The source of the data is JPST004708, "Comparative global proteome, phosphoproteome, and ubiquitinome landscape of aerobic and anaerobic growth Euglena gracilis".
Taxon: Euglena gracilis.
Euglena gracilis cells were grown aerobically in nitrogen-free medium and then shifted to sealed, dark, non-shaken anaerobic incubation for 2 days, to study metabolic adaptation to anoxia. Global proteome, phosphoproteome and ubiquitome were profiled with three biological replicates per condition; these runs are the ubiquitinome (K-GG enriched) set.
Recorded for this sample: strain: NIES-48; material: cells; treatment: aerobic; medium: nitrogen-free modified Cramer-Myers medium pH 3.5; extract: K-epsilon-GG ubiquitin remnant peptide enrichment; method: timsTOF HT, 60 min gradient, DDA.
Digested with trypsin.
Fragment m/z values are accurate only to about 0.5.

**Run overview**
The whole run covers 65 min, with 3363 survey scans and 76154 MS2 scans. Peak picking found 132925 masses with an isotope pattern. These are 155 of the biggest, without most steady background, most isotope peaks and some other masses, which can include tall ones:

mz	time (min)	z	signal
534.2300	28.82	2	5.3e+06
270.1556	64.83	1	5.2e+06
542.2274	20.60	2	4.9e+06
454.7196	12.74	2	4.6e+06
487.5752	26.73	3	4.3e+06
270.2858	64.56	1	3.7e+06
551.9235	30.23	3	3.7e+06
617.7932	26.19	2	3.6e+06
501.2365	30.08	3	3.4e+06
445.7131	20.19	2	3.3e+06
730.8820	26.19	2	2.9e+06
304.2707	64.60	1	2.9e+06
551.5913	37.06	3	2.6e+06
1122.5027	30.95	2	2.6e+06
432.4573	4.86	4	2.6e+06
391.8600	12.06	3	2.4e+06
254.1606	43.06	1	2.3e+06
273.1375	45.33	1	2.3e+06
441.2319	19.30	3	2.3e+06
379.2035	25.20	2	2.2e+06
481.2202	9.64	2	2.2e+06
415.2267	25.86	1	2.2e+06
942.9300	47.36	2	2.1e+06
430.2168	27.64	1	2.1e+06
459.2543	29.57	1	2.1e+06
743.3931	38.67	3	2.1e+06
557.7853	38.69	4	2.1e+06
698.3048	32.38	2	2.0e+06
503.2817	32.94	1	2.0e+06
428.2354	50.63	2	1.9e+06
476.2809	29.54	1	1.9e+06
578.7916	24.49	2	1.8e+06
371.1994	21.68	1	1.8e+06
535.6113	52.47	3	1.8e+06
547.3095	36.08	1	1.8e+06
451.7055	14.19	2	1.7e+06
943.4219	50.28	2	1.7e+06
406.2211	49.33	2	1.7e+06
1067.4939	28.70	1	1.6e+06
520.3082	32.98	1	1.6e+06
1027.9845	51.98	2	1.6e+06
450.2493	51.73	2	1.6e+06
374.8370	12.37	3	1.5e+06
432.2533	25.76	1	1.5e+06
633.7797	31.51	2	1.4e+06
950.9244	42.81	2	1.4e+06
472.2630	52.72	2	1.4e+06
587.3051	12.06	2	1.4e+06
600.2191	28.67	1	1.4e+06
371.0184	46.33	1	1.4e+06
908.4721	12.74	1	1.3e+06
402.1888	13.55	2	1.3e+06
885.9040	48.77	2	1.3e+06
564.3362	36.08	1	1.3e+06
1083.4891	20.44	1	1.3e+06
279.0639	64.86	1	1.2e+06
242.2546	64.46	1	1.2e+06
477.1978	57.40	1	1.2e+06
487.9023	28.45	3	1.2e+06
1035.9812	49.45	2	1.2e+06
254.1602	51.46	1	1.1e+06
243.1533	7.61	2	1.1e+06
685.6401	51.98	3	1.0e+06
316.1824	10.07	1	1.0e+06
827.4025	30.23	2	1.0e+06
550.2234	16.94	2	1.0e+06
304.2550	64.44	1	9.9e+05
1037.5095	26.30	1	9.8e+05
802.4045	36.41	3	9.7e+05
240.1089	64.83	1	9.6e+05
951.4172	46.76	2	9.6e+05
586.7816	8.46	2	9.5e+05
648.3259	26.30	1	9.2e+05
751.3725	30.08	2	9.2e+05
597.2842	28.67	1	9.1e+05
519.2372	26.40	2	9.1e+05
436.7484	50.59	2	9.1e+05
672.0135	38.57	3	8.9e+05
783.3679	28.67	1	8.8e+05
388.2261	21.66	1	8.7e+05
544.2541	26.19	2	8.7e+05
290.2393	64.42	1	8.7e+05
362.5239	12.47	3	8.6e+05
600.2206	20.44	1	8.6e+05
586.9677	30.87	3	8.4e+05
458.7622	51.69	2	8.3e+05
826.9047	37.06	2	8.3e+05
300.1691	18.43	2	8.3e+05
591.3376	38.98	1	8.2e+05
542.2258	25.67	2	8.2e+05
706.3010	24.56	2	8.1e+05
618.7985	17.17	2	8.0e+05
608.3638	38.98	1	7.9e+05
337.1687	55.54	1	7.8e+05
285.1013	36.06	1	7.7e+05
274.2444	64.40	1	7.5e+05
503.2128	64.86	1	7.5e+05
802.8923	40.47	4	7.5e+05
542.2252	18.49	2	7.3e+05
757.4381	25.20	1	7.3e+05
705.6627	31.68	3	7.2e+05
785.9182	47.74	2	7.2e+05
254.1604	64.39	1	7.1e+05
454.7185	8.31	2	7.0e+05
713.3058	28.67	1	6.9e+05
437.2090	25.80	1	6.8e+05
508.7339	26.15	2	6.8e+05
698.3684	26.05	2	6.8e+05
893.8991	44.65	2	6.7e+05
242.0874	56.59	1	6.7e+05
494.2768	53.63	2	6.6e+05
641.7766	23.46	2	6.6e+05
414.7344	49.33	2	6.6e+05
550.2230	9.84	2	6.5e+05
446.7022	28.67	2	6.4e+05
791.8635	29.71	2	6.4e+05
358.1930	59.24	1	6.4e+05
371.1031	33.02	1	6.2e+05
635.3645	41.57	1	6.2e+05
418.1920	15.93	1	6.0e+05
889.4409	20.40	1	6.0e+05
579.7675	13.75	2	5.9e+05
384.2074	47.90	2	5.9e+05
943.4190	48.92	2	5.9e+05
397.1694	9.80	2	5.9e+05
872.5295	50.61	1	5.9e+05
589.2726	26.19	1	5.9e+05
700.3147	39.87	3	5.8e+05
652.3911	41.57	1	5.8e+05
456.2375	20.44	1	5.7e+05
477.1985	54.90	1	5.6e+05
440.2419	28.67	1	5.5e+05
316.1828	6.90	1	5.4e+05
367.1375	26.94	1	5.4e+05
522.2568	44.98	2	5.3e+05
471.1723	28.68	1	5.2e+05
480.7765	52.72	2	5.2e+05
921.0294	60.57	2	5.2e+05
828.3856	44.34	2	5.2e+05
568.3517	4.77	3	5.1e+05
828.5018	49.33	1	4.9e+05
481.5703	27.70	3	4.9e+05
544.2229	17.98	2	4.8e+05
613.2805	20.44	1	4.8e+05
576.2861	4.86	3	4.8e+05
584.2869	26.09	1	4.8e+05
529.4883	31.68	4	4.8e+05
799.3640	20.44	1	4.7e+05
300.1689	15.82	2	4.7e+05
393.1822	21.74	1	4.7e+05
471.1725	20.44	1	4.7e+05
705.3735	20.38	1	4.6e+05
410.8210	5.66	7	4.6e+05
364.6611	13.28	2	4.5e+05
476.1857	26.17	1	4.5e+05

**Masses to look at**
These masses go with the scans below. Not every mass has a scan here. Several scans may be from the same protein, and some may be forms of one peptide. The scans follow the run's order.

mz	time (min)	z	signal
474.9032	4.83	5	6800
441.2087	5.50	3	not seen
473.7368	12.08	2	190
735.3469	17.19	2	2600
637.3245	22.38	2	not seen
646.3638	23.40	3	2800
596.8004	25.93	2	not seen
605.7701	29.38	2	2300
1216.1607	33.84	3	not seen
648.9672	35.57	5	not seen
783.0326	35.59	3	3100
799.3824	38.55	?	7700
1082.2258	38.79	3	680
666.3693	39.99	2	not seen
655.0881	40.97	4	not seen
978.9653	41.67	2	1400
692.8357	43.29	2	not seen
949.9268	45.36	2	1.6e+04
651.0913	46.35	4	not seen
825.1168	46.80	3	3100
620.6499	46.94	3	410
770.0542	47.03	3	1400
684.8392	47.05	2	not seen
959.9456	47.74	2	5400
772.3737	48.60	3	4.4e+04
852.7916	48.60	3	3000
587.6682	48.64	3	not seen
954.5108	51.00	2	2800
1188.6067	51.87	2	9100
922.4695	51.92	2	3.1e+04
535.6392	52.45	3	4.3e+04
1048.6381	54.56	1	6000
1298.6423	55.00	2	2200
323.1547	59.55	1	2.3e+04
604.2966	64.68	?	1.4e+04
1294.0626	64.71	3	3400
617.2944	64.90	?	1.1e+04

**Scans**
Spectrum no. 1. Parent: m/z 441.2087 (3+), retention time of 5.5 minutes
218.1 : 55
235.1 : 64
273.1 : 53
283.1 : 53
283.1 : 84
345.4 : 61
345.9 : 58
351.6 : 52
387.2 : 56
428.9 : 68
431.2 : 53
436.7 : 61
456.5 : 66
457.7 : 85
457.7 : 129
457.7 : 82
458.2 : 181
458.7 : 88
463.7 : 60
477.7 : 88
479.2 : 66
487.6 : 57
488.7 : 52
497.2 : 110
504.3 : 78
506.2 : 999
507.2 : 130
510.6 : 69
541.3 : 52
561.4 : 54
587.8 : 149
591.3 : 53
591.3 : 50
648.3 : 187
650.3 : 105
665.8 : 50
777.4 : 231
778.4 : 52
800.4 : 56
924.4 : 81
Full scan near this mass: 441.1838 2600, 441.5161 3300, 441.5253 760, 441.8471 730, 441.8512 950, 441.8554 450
Plausible peptides: {"FYPHEGSK(gg)DK": "probable"}
Peak identities:
273.1  b4++
283.1  a2
458.2  y7++
497.2  y8-H2O++
504.3  y3
506.2  y8++
587.8  y9++
591.3  y4
648.3  y5
777.4  y6
778.4  y6 isotope
800.4  b7-H2O

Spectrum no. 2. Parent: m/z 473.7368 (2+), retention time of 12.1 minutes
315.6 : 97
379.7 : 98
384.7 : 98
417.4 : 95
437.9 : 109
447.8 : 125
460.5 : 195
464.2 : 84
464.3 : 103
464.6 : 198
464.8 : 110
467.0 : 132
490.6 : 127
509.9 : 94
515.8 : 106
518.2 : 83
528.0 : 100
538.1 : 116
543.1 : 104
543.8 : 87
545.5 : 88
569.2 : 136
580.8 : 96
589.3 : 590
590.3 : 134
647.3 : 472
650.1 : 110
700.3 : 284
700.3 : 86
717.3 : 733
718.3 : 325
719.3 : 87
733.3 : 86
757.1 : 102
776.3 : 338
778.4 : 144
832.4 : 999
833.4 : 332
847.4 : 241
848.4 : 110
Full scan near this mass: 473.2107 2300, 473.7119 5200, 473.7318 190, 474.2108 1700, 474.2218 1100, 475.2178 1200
Plausible peptides: unassigned

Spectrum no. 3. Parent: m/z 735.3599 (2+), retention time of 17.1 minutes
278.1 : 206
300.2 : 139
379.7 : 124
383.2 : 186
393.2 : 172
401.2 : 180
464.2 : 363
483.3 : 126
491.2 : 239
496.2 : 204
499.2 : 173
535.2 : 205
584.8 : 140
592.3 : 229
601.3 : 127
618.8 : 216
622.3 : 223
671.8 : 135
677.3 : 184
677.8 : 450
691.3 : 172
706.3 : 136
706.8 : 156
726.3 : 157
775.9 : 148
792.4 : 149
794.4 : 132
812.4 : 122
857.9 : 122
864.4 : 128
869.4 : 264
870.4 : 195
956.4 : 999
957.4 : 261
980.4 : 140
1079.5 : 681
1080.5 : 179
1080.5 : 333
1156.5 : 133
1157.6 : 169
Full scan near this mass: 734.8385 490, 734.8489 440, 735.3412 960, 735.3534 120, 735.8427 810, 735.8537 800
Plausible peptides: unidentified

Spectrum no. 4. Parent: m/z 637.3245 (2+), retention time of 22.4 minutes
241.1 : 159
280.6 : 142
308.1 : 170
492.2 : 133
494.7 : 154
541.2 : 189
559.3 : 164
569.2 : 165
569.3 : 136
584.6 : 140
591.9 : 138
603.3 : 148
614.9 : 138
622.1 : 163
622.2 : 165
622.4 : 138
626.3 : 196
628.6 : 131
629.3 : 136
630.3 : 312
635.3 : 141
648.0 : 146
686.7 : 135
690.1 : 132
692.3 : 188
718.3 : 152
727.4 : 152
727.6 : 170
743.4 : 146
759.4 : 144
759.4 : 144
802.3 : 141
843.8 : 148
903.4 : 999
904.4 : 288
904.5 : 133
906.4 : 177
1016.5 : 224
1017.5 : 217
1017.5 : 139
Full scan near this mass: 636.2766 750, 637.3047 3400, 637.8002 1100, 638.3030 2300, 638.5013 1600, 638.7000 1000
Plausible peptides: {"EQIGSEALEAAR": "probable"}
Peak identities:
241.1  b2-NH3
559.3  y5
626.3  b6-H2O
630.3  y6
759.4  y7
903.4  y9
904.4  y9 isotope
1016.5  y10

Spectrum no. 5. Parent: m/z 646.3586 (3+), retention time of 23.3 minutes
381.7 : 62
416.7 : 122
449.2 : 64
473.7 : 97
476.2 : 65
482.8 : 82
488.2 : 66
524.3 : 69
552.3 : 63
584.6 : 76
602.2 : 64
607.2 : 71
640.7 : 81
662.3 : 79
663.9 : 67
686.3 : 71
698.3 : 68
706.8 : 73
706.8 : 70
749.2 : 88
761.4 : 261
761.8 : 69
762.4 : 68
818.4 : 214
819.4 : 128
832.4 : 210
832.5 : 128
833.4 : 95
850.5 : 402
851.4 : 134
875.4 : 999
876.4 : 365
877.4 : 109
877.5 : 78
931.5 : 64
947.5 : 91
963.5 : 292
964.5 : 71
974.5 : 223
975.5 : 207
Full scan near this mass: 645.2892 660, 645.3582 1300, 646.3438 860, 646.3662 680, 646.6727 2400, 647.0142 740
Plausible peptides: {"EPEKPVVAIVGGAK(gg)VSDK": "probable"}
Peak identities:
473.7  b9-NH3++ or b9-H2O++
482.8  b9++
640.7  p-H2O+++
662.3  b6-H2O
761.4  y6
818.4  y7
819.4  y7 isotope
832.4  b8-H2O
850.5  b8
851.4  b8 isotope
875.4  y8
876.4  y8 isotope
963.5  b9
964.5  b9 isotope
974.5  y9

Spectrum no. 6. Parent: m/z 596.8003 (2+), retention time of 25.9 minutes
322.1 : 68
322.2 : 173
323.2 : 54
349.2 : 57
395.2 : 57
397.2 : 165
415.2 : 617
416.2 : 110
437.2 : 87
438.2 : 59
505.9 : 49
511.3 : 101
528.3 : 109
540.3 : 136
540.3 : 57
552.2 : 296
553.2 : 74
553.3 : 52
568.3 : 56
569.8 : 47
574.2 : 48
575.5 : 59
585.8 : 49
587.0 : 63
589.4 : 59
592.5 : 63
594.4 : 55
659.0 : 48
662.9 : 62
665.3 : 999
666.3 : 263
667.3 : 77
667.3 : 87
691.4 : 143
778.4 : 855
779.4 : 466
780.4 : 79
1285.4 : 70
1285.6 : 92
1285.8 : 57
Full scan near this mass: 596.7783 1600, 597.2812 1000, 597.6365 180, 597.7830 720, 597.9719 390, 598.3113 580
Plausible peptides: {"DGK(gg)ILDDFR": "confident"}
Peak identities:
322.2  y2
397.2  b3-H2O
415.2  b3
416.2  b3 isotope
437.2  y3
511.3  b4-NH3
528.3  b4
552.2  y4
553.2  y4 isotope
665.3  y5
666.3  y5 isotope
778.4  y6
779.4  y6 isotope

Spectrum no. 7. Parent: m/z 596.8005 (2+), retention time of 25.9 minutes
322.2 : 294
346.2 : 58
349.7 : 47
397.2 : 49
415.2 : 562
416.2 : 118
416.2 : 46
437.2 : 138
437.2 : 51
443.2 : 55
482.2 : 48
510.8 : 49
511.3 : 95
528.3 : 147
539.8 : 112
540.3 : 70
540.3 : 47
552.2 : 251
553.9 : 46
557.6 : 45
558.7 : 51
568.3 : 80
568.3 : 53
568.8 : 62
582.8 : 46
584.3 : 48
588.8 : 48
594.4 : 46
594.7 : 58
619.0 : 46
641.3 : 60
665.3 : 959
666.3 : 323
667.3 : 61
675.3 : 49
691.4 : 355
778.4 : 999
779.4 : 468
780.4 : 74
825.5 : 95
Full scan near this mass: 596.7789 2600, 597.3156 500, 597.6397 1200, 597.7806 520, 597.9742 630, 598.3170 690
The same precursor as scan 6 and at about the same time. Recurring here: scan 6's b3, b4, y2, y3, y4, y5 and y6.
Plausible peptides: {"DGK(gg)ILDDFR": "confident"}
Peak identities:
322.2  y2
397.2  b3-H2O
415.2  b3
416.2  b3 isotope
437.2  y3
510.8  y7++
511.3  b4-NH3
528.3  b4
539.8  y8++
552.2  y4
641.3  b5
665.3  y5
666.3  y5 isotope
778.4  y6
779.4  y6 isotope

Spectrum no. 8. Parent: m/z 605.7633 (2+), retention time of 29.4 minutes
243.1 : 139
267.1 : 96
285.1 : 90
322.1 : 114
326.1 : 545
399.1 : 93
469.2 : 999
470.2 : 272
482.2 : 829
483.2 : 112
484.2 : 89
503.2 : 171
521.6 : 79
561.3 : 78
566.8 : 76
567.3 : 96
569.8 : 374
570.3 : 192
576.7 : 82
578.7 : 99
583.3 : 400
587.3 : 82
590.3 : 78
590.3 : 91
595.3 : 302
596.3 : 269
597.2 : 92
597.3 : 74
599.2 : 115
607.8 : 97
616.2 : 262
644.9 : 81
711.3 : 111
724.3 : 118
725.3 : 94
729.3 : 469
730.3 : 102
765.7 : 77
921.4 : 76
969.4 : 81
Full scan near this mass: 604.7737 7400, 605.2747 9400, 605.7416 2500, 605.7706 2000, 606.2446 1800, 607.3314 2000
Plausible peptides: unassigned

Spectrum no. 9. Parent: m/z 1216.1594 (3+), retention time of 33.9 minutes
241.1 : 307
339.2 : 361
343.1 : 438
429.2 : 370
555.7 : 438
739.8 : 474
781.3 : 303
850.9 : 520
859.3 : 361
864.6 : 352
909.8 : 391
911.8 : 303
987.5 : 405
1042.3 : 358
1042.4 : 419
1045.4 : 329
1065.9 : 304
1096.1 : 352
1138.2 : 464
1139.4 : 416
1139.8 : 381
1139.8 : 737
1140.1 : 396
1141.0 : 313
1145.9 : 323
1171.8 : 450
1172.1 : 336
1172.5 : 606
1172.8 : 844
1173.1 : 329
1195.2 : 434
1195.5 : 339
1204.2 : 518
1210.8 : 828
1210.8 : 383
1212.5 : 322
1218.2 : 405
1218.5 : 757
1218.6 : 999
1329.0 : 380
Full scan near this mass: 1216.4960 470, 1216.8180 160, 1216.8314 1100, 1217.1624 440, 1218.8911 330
Plausible peptides: no reliable match

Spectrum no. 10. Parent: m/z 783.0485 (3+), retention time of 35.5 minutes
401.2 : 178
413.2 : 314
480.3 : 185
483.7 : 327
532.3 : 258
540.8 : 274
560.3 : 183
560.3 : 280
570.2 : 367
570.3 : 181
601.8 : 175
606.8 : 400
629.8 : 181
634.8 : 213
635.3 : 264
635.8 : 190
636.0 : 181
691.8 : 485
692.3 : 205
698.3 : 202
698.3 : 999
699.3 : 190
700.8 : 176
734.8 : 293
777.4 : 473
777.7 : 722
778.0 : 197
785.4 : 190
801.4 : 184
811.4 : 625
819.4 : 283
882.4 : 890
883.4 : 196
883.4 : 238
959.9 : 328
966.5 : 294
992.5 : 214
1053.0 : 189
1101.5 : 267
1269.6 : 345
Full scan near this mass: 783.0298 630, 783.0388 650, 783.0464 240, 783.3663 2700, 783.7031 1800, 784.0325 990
Plausible peptides: {"GLK(gg)M(ox)SATFIGNNTAIQEM(ox)FK": "confident"}
Peak identities:
413.2  b3
483.7  b8++
532.3  a4
560.3  b4
570.2  y4
606.8  y10++
635.3  y11++
691.8  y12++
698.3  y5
699.3  y5 isotope
777.4  p-H2O+++
801.4  b7-H2O
811.4  y6
819.4  b7
882.4  y7
883.4  y7 isotope
966.5  b8
1101.5  b19++

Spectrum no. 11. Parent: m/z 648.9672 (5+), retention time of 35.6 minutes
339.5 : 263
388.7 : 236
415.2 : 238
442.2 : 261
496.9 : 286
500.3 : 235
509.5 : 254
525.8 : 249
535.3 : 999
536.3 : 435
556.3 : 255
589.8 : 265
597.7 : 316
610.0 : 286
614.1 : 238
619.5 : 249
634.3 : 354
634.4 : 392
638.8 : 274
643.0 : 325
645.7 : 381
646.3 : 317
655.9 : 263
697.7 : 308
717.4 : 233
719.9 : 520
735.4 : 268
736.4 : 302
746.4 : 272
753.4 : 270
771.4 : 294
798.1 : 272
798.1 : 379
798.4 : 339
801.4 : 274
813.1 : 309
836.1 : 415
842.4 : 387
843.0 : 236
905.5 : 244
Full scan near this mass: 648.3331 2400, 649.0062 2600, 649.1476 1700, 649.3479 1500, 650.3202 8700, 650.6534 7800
Plausible peptides: no confident match

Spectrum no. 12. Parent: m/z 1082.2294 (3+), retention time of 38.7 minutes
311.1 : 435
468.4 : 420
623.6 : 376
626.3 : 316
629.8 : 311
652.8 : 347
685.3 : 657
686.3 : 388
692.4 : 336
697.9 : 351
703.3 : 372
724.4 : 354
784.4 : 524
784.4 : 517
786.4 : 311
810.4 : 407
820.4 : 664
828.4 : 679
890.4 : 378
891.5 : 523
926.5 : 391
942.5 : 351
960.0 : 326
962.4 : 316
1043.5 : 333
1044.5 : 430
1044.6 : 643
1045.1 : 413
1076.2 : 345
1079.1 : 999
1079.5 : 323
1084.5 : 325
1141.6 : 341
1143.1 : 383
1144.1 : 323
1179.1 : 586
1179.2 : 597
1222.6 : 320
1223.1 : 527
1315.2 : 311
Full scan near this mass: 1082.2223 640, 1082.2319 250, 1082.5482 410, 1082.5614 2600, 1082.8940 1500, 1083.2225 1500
Plausible peptides: {"NLGSMLSVSAGAAPAPAAAAAAPAAGGAAAPAAEAK(gg)K": "possible"}
Peak identities:
703.3  b7
784.4  b18++ or b8-H2O
786.4  y28+++
828.4  y7
890.4  b21++
926.5  b22++
960.0  y22++
1043.5  y24++
1044.6  y36+++
1076.2  p-H2O+++
1079.1  y25++
1143.1  y27++
1179.1  y28++
1315.2  y31++

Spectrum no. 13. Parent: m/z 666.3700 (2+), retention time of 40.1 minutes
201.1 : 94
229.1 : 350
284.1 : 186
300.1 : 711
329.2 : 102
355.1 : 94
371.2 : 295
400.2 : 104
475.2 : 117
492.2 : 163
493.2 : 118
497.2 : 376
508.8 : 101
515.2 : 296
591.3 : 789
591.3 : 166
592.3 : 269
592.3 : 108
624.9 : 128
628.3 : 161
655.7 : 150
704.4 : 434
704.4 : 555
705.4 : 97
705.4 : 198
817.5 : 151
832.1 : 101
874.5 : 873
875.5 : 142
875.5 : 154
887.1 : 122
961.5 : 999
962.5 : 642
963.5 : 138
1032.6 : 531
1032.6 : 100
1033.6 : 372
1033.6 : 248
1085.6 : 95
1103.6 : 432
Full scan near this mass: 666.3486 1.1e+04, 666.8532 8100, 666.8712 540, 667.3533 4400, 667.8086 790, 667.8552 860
Plausible peptides: {"DLAASGIIVYGPR": "confident"}
Peak identities:
201.1  a2
229.1  b2
300.1  b3
329.2  y3
371.2  b4
475.2  y4-NH3
492.2  y4
497.2  b6-H2O
515.2  b6
591.3  y5
628.3  b7
704.4  y6
705.4  y6 isotope
817.5  y7
874.5  y8
875.5  y8 isotope
961.5  y9
962.5  y9 isotope
1032.6  y10
1085.6  y11-H2O
1103.6  y11

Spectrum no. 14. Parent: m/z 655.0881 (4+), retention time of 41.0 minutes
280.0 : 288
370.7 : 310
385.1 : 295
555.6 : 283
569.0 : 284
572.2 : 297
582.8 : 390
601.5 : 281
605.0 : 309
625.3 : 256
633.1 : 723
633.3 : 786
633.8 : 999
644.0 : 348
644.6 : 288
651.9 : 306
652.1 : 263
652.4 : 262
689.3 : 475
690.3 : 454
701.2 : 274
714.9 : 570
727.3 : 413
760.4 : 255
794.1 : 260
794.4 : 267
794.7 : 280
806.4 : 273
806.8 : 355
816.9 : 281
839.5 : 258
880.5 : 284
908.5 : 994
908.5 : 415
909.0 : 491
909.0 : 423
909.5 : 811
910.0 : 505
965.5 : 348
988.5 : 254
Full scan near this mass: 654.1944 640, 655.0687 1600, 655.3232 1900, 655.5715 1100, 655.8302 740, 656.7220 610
Plausible peptides: {"TVNQM(ox)VIGGAMAYTFLKAQGKSTGK": "probable"}
Peak identities:
572.2  b5-H2O
582.8  y11++
633.8  y12++
644.0  y19+++
689.3  b6
714.9  y13++
727.3  b14++
806.8  y23+++
839.5  y24+++
880.5  y17++
908.5  y18++
965.5  y19++

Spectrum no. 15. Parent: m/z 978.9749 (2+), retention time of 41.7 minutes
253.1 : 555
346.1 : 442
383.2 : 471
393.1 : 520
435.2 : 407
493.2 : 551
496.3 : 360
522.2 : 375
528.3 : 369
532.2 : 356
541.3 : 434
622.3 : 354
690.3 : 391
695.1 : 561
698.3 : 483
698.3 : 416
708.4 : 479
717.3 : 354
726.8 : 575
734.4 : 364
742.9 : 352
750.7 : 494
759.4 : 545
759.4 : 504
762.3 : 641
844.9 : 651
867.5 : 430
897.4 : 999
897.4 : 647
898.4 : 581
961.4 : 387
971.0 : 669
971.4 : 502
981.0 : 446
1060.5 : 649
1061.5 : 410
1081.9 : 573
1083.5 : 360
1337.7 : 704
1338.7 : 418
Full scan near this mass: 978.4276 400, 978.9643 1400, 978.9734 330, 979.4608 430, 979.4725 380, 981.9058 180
Plausible peptides: {"LASYADLYVSDAFGTAHR": "confident"}
Peak identities:
383.2  y3
435.2  b4
541.3  y5
734.4  b7
759.4  y7
897.4  b8
961.4  y9
1060.5  y10
1061.5  y10 isotope
1083.5  b10

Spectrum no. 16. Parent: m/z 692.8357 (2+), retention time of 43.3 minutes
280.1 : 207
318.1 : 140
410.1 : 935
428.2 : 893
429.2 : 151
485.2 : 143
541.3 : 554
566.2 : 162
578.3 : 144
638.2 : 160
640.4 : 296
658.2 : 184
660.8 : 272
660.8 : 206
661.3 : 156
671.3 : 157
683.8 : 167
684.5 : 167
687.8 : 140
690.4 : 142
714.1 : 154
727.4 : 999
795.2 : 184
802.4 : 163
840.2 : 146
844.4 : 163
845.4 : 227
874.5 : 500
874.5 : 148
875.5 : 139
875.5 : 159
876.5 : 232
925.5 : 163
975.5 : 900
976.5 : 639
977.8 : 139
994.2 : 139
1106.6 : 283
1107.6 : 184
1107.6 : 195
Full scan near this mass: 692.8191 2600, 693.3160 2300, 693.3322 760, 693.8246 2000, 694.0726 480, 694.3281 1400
Plausible peptides: {"M(ox)MMTFSVIPSPK": "likely", "MM(ox)MTFSVIPSPK": "unlikely"}
The site of the modification is ambiguous.
Peak identities for the first candidate:
410.1  b3
428.2  y4
429.2  y4 isotope
541.3  y5
640.4  y6
658.2  b5
683.8  p-H2O++
727.4  y7
844.4  b7
874.5  y8
975.5  y9
976.5  y9 isotope
1106.6  y10
1107.6  y10 isotope

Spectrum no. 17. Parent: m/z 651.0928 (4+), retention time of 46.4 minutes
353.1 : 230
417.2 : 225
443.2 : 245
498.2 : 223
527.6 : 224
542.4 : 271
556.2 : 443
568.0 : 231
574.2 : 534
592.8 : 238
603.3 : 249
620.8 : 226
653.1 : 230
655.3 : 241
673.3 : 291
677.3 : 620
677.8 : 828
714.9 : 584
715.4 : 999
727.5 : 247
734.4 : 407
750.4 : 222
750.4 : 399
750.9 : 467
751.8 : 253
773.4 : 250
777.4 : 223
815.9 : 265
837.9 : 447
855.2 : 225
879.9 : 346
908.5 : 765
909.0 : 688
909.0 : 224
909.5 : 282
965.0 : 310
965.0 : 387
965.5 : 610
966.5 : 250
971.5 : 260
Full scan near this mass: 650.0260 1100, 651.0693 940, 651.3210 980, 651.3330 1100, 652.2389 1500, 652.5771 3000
Compared with scan 14, this peptide measures about 15.98 Da lighter. Recurring here: scan 14's y18++ and y19++. Shifted by that mass: scan 14's b6 to 673.3.
Plausible peptides: {"TVNQMVIGGAMAYTFLKAQGKSTGK": "probable"}
Peak identities:
353.1  y7++
443.2  b4
556.2  b5-H2O
574.2  b5
655.3  b6-H2O
673.3  b6
715.4  y13++
750.9  y14++
815.9  y15++
879.9  y17++
908.5  y18++
965.5  y19++
971.5  b10

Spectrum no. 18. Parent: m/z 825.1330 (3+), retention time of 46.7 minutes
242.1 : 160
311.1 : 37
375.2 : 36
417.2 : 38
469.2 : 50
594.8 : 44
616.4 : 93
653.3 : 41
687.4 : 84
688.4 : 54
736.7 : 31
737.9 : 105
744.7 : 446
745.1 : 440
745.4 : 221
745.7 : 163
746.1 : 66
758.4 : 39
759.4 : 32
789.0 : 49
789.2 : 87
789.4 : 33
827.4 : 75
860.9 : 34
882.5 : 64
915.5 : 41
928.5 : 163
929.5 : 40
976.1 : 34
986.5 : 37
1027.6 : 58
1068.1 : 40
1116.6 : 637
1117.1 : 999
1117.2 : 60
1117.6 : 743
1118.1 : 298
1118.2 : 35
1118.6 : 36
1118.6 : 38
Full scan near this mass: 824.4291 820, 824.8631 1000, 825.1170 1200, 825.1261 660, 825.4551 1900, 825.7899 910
Plausible peptides: {"LQPGQSVLIHAGASSVGIAAIQLSR": "probable"}
Peak identities:
242.1  b2
311.1  a3
375.2  y3
616.4  y5
687.4  y6
744.7  y23+++
758.4  y7
882.5  y18++
928.5  y9
976.1  y20++
986.5  b21++
1027.6  y10
1068.1  y22++
1117.1  y23++

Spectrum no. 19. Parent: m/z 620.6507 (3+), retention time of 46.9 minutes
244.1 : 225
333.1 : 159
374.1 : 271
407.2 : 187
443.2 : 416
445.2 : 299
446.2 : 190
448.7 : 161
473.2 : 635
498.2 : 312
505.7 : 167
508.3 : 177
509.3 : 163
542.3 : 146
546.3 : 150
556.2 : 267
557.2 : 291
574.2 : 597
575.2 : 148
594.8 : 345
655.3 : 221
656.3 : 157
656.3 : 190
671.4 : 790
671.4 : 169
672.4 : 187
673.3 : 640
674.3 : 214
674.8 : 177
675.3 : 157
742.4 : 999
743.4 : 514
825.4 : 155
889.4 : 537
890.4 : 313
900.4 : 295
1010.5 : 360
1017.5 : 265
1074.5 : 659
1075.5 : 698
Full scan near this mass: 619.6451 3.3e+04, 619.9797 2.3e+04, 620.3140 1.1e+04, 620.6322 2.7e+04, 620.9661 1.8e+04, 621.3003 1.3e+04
Against scan 17, this peptide measures about 741.41 Da lighter. Shared peaks include scan 17's b4, b5 and b6. Shifted by that mass, divided by the ion's charge: that scan's y15++ to 445.2 (y7++ here), y19++ to 594.8 (y11++ here).
Plausible peptides: {"TVNQMVIGGAM(ox)AYTFLK": "confident"}
Peak identities:
407.2  y3
443.2  b4
445.2  y7++
508.3  y4
546.3  a5
556.2  b5-H2O
557.2  b5-NH3
574.2  b5
575.2  b5 isotope
594.8  y11++
655.3  b6-H2O
671.4  y5
673.3  b6
674.3  b6 isotope
742.4  y6
743.4  y6 isotope
825.4  b8-H2O
889.4  y7
890.4  y7 isotope
900.4  b9
1017.5  y9
1074.5  y10

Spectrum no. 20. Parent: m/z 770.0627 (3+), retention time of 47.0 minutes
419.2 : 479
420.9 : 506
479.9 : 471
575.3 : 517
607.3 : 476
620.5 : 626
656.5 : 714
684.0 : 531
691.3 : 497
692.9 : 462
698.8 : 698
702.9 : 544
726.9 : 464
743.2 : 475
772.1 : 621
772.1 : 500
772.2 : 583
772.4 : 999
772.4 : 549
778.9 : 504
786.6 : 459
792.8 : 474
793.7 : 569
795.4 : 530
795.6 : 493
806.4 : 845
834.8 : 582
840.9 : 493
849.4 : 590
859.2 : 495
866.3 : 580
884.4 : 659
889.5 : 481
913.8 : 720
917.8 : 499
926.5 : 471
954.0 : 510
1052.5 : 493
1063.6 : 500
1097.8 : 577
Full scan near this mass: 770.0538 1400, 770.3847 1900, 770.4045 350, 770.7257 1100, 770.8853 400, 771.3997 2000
Plausible peptides: none found

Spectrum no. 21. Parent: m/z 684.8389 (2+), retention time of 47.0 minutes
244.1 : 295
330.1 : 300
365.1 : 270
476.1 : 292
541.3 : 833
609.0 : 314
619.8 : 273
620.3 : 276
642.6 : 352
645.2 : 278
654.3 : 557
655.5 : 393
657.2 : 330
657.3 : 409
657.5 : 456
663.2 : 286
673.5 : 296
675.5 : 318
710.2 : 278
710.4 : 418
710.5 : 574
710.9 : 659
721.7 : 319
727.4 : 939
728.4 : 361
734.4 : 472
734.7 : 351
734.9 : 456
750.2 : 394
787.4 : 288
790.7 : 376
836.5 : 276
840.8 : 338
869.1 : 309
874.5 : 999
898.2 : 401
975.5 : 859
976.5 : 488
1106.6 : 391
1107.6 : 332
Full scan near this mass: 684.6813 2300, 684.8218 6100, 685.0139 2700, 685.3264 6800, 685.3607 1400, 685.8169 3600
Plausible peptides: {"MMMTFSVIPSPK": "confident"}
Peak identities:
244.1  y2
541.3  y5
619.8  y11++
727.4  y7
728.4  y7 isotope
874.5  y8
975.5  y9
976.5  y9 isotope
1106.6  y10
1107.6  y10 isotope

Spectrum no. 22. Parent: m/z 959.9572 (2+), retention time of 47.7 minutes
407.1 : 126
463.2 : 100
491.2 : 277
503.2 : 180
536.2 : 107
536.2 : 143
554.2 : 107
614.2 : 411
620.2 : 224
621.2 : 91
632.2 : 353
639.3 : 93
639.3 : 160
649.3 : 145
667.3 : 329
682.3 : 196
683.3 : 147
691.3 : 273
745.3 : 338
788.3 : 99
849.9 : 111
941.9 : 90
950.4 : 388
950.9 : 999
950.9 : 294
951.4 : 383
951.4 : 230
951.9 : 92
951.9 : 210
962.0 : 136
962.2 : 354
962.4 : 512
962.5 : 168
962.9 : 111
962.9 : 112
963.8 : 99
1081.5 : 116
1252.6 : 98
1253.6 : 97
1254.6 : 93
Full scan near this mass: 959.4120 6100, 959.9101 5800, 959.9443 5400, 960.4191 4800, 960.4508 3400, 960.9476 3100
Plausible peptides: {"M(ox)SATFIGNNTAIQEMFK": "probable"}
Peak identities:
407.1  b4
536.2  b5-H2O or y4-H2O
554.2  y4 or b5
639.3  a6
649.3  b6-H2O
667.3  b6
682.3  y5
950.9  p-H2O++
1081.5  y9
1252.6  y11
1253.6  y11 isotope

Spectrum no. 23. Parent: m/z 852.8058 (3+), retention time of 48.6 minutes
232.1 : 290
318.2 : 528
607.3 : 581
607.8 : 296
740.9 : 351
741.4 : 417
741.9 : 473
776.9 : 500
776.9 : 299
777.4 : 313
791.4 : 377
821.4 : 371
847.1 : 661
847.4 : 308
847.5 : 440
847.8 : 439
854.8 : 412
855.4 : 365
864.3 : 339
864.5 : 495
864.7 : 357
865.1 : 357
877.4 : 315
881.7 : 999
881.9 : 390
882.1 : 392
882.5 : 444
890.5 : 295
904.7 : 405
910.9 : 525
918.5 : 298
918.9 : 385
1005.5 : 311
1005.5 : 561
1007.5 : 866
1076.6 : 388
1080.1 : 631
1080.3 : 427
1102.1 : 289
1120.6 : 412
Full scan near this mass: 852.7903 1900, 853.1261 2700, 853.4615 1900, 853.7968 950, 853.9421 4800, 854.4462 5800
Plausible peptides: {"GLFIIDKESVIQHATINNLAFGR": "probable"}
Peak identities:
232.1  y2
318.2  b3
607.3  y11++
741.4  b13++
776.9  b14++
777.4  y14++
791.4  y7
821.4  y15++
847.1  p-H2O+++
1005.5  y9
1007.5  y18++
1076.6  y10
1120.6  y20++

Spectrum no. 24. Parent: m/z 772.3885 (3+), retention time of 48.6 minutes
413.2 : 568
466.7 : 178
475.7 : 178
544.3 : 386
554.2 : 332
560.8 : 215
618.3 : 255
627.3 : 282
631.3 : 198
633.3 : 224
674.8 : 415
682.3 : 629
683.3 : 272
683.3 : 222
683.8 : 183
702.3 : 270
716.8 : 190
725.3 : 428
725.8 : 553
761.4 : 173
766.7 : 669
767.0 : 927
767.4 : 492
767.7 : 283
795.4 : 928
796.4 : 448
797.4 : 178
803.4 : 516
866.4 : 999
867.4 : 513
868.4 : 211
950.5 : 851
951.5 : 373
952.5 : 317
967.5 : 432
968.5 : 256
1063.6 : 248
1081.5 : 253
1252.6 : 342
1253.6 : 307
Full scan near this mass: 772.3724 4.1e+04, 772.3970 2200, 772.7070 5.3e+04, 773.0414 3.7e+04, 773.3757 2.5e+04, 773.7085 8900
Compared with scan 22, this peptide measures about 396.24 Da heavier. The peaks in common include scan 22's y5, y9 and y11. Moved by the same mass: that scan's b4 to 803.4 (b7 here), b6 to 1063.6 (b9 here).
Plausible peptides: {"GLK(gg)MSATFIGNNTAIQEMFK": "confident"}
Peak identities:
413.2  b3
475.7  b8++
544.3  b4
554.2  y4
560.8  b10++
627.3  y11++
631.3  b5
674.8  b12++
682.3  y5
683.8  y12++
702.3  b6
716.8  b13-NH3++ or b13-H2O++
725.8  b13++
761.4  b14++
766.7  p-H2O+++
795.4  y6
796.4  y6 isotope
803.4  b7
866.4  y7
867.4  y7 isotope
950.5  b8
951.5  b8 isotope
967.5  y8
968.5  y8 isotope
1063.6  b9
1081.5  y9
1252.6  y11
1253.6  y11 isotope

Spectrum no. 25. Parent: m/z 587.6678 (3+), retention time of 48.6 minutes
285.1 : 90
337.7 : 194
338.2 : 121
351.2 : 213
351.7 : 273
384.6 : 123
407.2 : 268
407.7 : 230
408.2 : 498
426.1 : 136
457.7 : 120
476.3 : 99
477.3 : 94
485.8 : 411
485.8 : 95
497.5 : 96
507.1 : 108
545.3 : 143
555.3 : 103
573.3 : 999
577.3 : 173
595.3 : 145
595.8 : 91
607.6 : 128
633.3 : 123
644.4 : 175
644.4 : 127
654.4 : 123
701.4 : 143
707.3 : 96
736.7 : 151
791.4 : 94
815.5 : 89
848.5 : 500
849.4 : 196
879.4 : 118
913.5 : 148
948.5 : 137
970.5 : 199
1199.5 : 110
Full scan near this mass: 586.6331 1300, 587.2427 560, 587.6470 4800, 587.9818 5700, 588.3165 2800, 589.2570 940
Plausible peptides: {"RLHFFLVGFAPLTSR": "confident"}
Peak identities:
351.7  b5++
407.2  b3
408.2  b6++
457.7  b7++
476.3  y4
485.8  b8++
555.3  y5-H2O
573.3  y5
595.3  b10++ or y11-H2O++
644.4  y6
701.4  b5
791.4  y7
848.5  y8
849.4  y8 isotope
913.5  b7
970.5  b8

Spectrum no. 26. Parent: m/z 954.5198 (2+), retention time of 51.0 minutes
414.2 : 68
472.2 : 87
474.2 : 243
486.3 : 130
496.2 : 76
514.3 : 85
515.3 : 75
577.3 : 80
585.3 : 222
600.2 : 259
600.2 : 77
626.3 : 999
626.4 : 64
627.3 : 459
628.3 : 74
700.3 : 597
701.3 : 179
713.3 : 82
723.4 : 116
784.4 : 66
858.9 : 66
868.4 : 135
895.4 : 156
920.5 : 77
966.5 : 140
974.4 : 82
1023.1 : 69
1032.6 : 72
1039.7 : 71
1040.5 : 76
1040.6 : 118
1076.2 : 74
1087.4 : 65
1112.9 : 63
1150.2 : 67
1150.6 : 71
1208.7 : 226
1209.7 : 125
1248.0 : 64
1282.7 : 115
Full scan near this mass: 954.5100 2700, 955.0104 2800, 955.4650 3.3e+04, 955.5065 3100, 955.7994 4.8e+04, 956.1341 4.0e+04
Plausible peptides: {"LITDAADPAPAFVPPVWK": "probable"}
Peak identities:
414.2  y3-H2O
486.3  a5
496.2  b5-H2O
514.3  b5
585.3  b6
626.3  y5
700.3  b7
701.3  b7 isotope
868.4  b9
1040.6  y9
1208.7  y11
1209.7  y11 isotope
1282.7  b13

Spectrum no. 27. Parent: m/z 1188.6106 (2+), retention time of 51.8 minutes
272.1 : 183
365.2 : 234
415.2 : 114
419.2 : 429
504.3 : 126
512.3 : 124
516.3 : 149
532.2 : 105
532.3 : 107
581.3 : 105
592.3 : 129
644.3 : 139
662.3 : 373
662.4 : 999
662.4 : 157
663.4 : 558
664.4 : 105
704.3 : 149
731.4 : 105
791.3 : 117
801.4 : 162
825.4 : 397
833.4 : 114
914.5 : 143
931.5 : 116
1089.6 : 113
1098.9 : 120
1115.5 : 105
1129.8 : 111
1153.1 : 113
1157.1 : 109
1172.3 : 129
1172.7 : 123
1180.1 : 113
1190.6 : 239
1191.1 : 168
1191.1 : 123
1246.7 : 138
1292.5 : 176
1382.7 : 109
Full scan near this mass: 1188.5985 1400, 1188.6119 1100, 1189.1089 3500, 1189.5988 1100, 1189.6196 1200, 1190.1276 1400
Plausible peptides: {"ISAM(ox)ITAAGVQIESYYPSLFAK": "probable"}
Peak identities:
272.1  b3
365.2  y3
419.2  b4
504.3  a5
532.3  b5
644.3  y6-H2O
662.4  y6
704.3  b7
801.4  y14++
825.4  y7
931.5  b10
1172.7  b12

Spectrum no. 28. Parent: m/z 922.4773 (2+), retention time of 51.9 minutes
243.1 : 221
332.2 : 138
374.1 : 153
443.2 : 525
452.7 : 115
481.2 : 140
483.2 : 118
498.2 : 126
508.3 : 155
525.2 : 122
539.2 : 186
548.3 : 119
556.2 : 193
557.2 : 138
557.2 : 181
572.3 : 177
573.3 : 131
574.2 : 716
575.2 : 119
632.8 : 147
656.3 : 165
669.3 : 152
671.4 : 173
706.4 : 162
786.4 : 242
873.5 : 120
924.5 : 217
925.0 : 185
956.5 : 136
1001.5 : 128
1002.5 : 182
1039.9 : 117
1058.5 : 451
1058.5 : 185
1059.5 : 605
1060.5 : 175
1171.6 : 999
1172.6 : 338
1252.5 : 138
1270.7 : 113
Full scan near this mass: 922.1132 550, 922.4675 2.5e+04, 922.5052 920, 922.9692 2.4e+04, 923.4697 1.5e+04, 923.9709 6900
Relative to scan 19, the neutral mass is about 15.99 Da lighter. The peaks in common include that scan's b4, b5, y4 and y5. Moved by the same mass: that scan's y7 to 873.5, y9 to 1001.5, y10 to 1058.5.
Plausible peptides: {"TVNQMVIGGAMAYTFLK": "confident"}
Peak identities:
243.1  y2-NH3
443.2  b4
508.3  y4
556.2  b5-H2O
574.2  b5
575.2  b5 isotope
656.3  b6-NH3
671.4  y5
786.4  b7
873.5  y7
1001.5  y9
1058.5  y10
1171.6  y11
1172.6  y11 isotope
1270.7  y12

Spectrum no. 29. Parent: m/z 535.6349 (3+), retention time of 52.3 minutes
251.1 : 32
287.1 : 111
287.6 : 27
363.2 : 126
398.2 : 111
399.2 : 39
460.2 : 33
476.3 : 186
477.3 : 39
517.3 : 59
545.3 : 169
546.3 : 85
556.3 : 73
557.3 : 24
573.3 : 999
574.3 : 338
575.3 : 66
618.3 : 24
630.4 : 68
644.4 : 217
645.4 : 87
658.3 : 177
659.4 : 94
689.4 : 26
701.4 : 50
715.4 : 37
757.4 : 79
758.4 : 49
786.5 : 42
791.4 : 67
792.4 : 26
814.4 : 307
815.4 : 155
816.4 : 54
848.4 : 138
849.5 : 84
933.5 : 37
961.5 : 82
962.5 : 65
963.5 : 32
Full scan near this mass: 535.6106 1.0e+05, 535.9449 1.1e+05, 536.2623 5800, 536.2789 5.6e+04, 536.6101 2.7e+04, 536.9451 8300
Compared with scan 25, this peptide measures about 156.10 Da lighter. Shared peaks include scan 25's y4, y5, y6, y7 and y8. Shifted by that mass: scan 25's b3 to 251.1 (b2 here), b5 to 545.3 (b4 here), b7 to 757.4 (b6 here), b8 to 814.4 (b7 here).
Plausible peptides: {"LHFFLVGFAPLTSR": "confident"}
Peak identities:
251.1  b2
287.1  y5++
363.2  y3
398.2  b3
399.2  b3 isotope
476.3  y4
477.3  y4 isotope
545.3  b4
573.3  y5
574.3  y5 isotope
630.4  a5
644.4  y6
645.4  y6 isotope
658.3  b5
659.4  b5 isotope
757.4  b6
758.4  b6 isotope
791.4  y7
792.4  y7 isotope
814.4  b7
815.4  b7 isotope
848.4  y8
849.5  y8 isotope
961.5  b8

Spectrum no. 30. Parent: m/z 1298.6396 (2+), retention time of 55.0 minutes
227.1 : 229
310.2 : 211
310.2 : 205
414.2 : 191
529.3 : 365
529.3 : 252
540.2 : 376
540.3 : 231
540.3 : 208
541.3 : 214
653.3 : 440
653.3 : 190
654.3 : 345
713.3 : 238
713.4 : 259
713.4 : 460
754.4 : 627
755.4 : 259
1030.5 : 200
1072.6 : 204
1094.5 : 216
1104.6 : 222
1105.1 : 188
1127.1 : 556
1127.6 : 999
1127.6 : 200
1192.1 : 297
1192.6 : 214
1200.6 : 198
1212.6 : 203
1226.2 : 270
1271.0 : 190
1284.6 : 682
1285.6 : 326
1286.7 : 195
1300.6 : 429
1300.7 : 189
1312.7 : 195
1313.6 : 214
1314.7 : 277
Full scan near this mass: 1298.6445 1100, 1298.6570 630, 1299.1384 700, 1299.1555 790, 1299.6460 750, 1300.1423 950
Plausible peptides: {"DVEPVITSDENIPDDLMALDIGPK": "probable"}
Peak identities:
227.1  y2-NH3
414.2  y4
529.3  y5
540.2  b5
653.3  b6
713.4  y7
754.4  b7
755.4  b7 isotope
1072.6  y10
1127.6  y21++
1284.6  y12
1285.6  y12 isotope
1312.7  b12

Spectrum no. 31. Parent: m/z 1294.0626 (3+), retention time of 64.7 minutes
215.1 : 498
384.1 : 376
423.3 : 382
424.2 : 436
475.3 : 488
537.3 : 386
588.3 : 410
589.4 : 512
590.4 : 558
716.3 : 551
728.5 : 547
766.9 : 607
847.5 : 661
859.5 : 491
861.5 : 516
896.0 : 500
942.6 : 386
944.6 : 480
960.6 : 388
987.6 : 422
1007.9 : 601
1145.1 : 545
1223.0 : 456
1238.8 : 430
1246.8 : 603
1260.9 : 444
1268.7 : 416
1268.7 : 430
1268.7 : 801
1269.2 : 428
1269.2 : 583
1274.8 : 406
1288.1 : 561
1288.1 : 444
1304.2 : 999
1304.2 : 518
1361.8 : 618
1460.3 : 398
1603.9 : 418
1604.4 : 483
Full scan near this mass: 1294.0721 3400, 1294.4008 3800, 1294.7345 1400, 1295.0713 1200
Plausible peptides: {"TLFLISAITSLLAFTLSLIAIFVPWSWKDTAVGQ(deam)R": "likely"}
Peak identities:
215.1  b2
475.3  b4
588.3  b5
716.3  y12++
728.5  b7-H2O
859.5  b8
896.0  y15++
942.6  b9-H2O
944.6  b18-H2O++
960.6  b9
1145.1  y20++
1223.0  y33+++
1268.7  y22++
1288.1  p-H2O+++
1304.2  y23++

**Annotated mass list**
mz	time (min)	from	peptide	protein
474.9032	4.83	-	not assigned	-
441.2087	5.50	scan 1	FYPHEGSK(gg)DK	PGKS
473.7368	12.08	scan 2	not assigned	-
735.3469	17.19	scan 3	not assigned	-
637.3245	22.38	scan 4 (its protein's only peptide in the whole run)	EQIGSEALEAAR	RPL10 (rests on one peptide)
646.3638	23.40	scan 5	EPEKPVVAIVGGAK(gg)VSDK	PGKS
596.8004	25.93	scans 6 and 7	DGK(gg)ILDDFR	PGKS
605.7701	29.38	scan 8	not assigned	-
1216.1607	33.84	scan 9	not assigned	-
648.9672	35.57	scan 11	not assigned	-
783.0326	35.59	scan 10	GLK(gg)M(ox)SATFIGNNTAIQEM(ox)FK	TUBB
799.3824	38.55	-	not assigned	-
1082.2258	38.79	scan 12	NLGSMLSVSAGAAPAPAAAAAAPAAGGAAAPAAEAK(gg)K (uncertain)	60S large subunit ribosomal protein P1 (A0A7L5NT36), if the peptide is right
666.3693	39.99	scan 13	DLAASGIIVYGPR	SBP
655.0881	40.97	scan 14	TVNQM(ox)VIGGAMAYTFLKAQGKSTGK	PGKS
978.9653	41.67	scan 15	LASYADLYVSDAFGTAHR	PGKS
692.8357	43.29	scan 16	M(ox)MMTFSVIPSPK (site uncertain)	TUBB
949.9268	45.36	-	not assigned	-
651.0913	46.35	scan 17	TVNQMVIGGAMAYTFLKAQGKSTGK	PGKS
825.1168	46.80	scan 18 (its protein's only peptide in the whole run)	LQPGQSVLIHAGASSVGIAAIQLSR	Oxidoreductase (Q27SQ3) (rests on one peptide)
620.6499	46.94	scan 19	TVNQMVIGGAM(ox)AYTFLK	PGKS
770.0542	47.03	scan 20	not assigned	-
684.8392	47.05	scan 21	MMMTFSVIPSPK	TUBB
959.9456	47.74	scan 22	M(ox)SATFIGNNTAIQEMFK	TUBB
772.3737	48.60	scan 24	GLK(gg)MSATFIGNNTAIQEMFK	TUBB
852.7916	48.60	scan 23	GLFIIDKESVIQHATINNLAFGR	prx2
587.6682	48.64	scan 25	RLHFFLVGFAPLTSR	TUBB
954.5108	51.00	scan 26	LITDAADPAPAFVPPVWK	SBP
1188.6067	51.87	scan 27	ISAM(ox)ITAAGVQIESYYPSLFAK	60S large subunit ribosomal protein P1 (A0A7L5NT36)
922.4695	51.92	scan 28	TVNQMVIGGAMAYTFLK	PGKS
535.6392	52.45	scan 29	LHFFLVGFAPLTSR	TUBB
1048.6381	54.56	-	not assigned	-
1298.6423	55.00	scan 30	DVEPVITSDENIPDDLMALDIGPK	PGKS
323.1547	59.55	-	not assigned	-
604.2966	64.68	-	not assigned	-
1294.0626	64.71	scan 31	TLFLISAITSLLAFTLSLIAIFVPWSWKDTAVGQ(deam)R (uncertain)	b-IP39, if the peptide is right
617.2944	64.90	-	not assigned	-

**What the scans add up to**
- Scans 1, 5, 6, 7, 14, 15, 17, 19, 28 and 30: 7 peptides of Phosphoglycerate kinase (PGKS, Q66PT2, Euglena gracilis). These scans cover residues 34-42, 124-133, 143-160, 194-211, 221-245 and 293-316 of its 414 residues.
- Scans 10, 16, 21, 22, 24, 25 and 29: 5 peptides of Tubulin beta chain (TUBB, P12457, Euglena gracilis). These scans cover residues 161-172, 259-273 and 357-376 of its 442 residues.
- Scans 13 and 26: 2 peptides of Sedoheptulose-1,7-bisphosphatase, chloroplastic (SBP, A3QSS1, Euglena gracilis). These scans cover residues 276-288 and 475-492 of its 815 residues.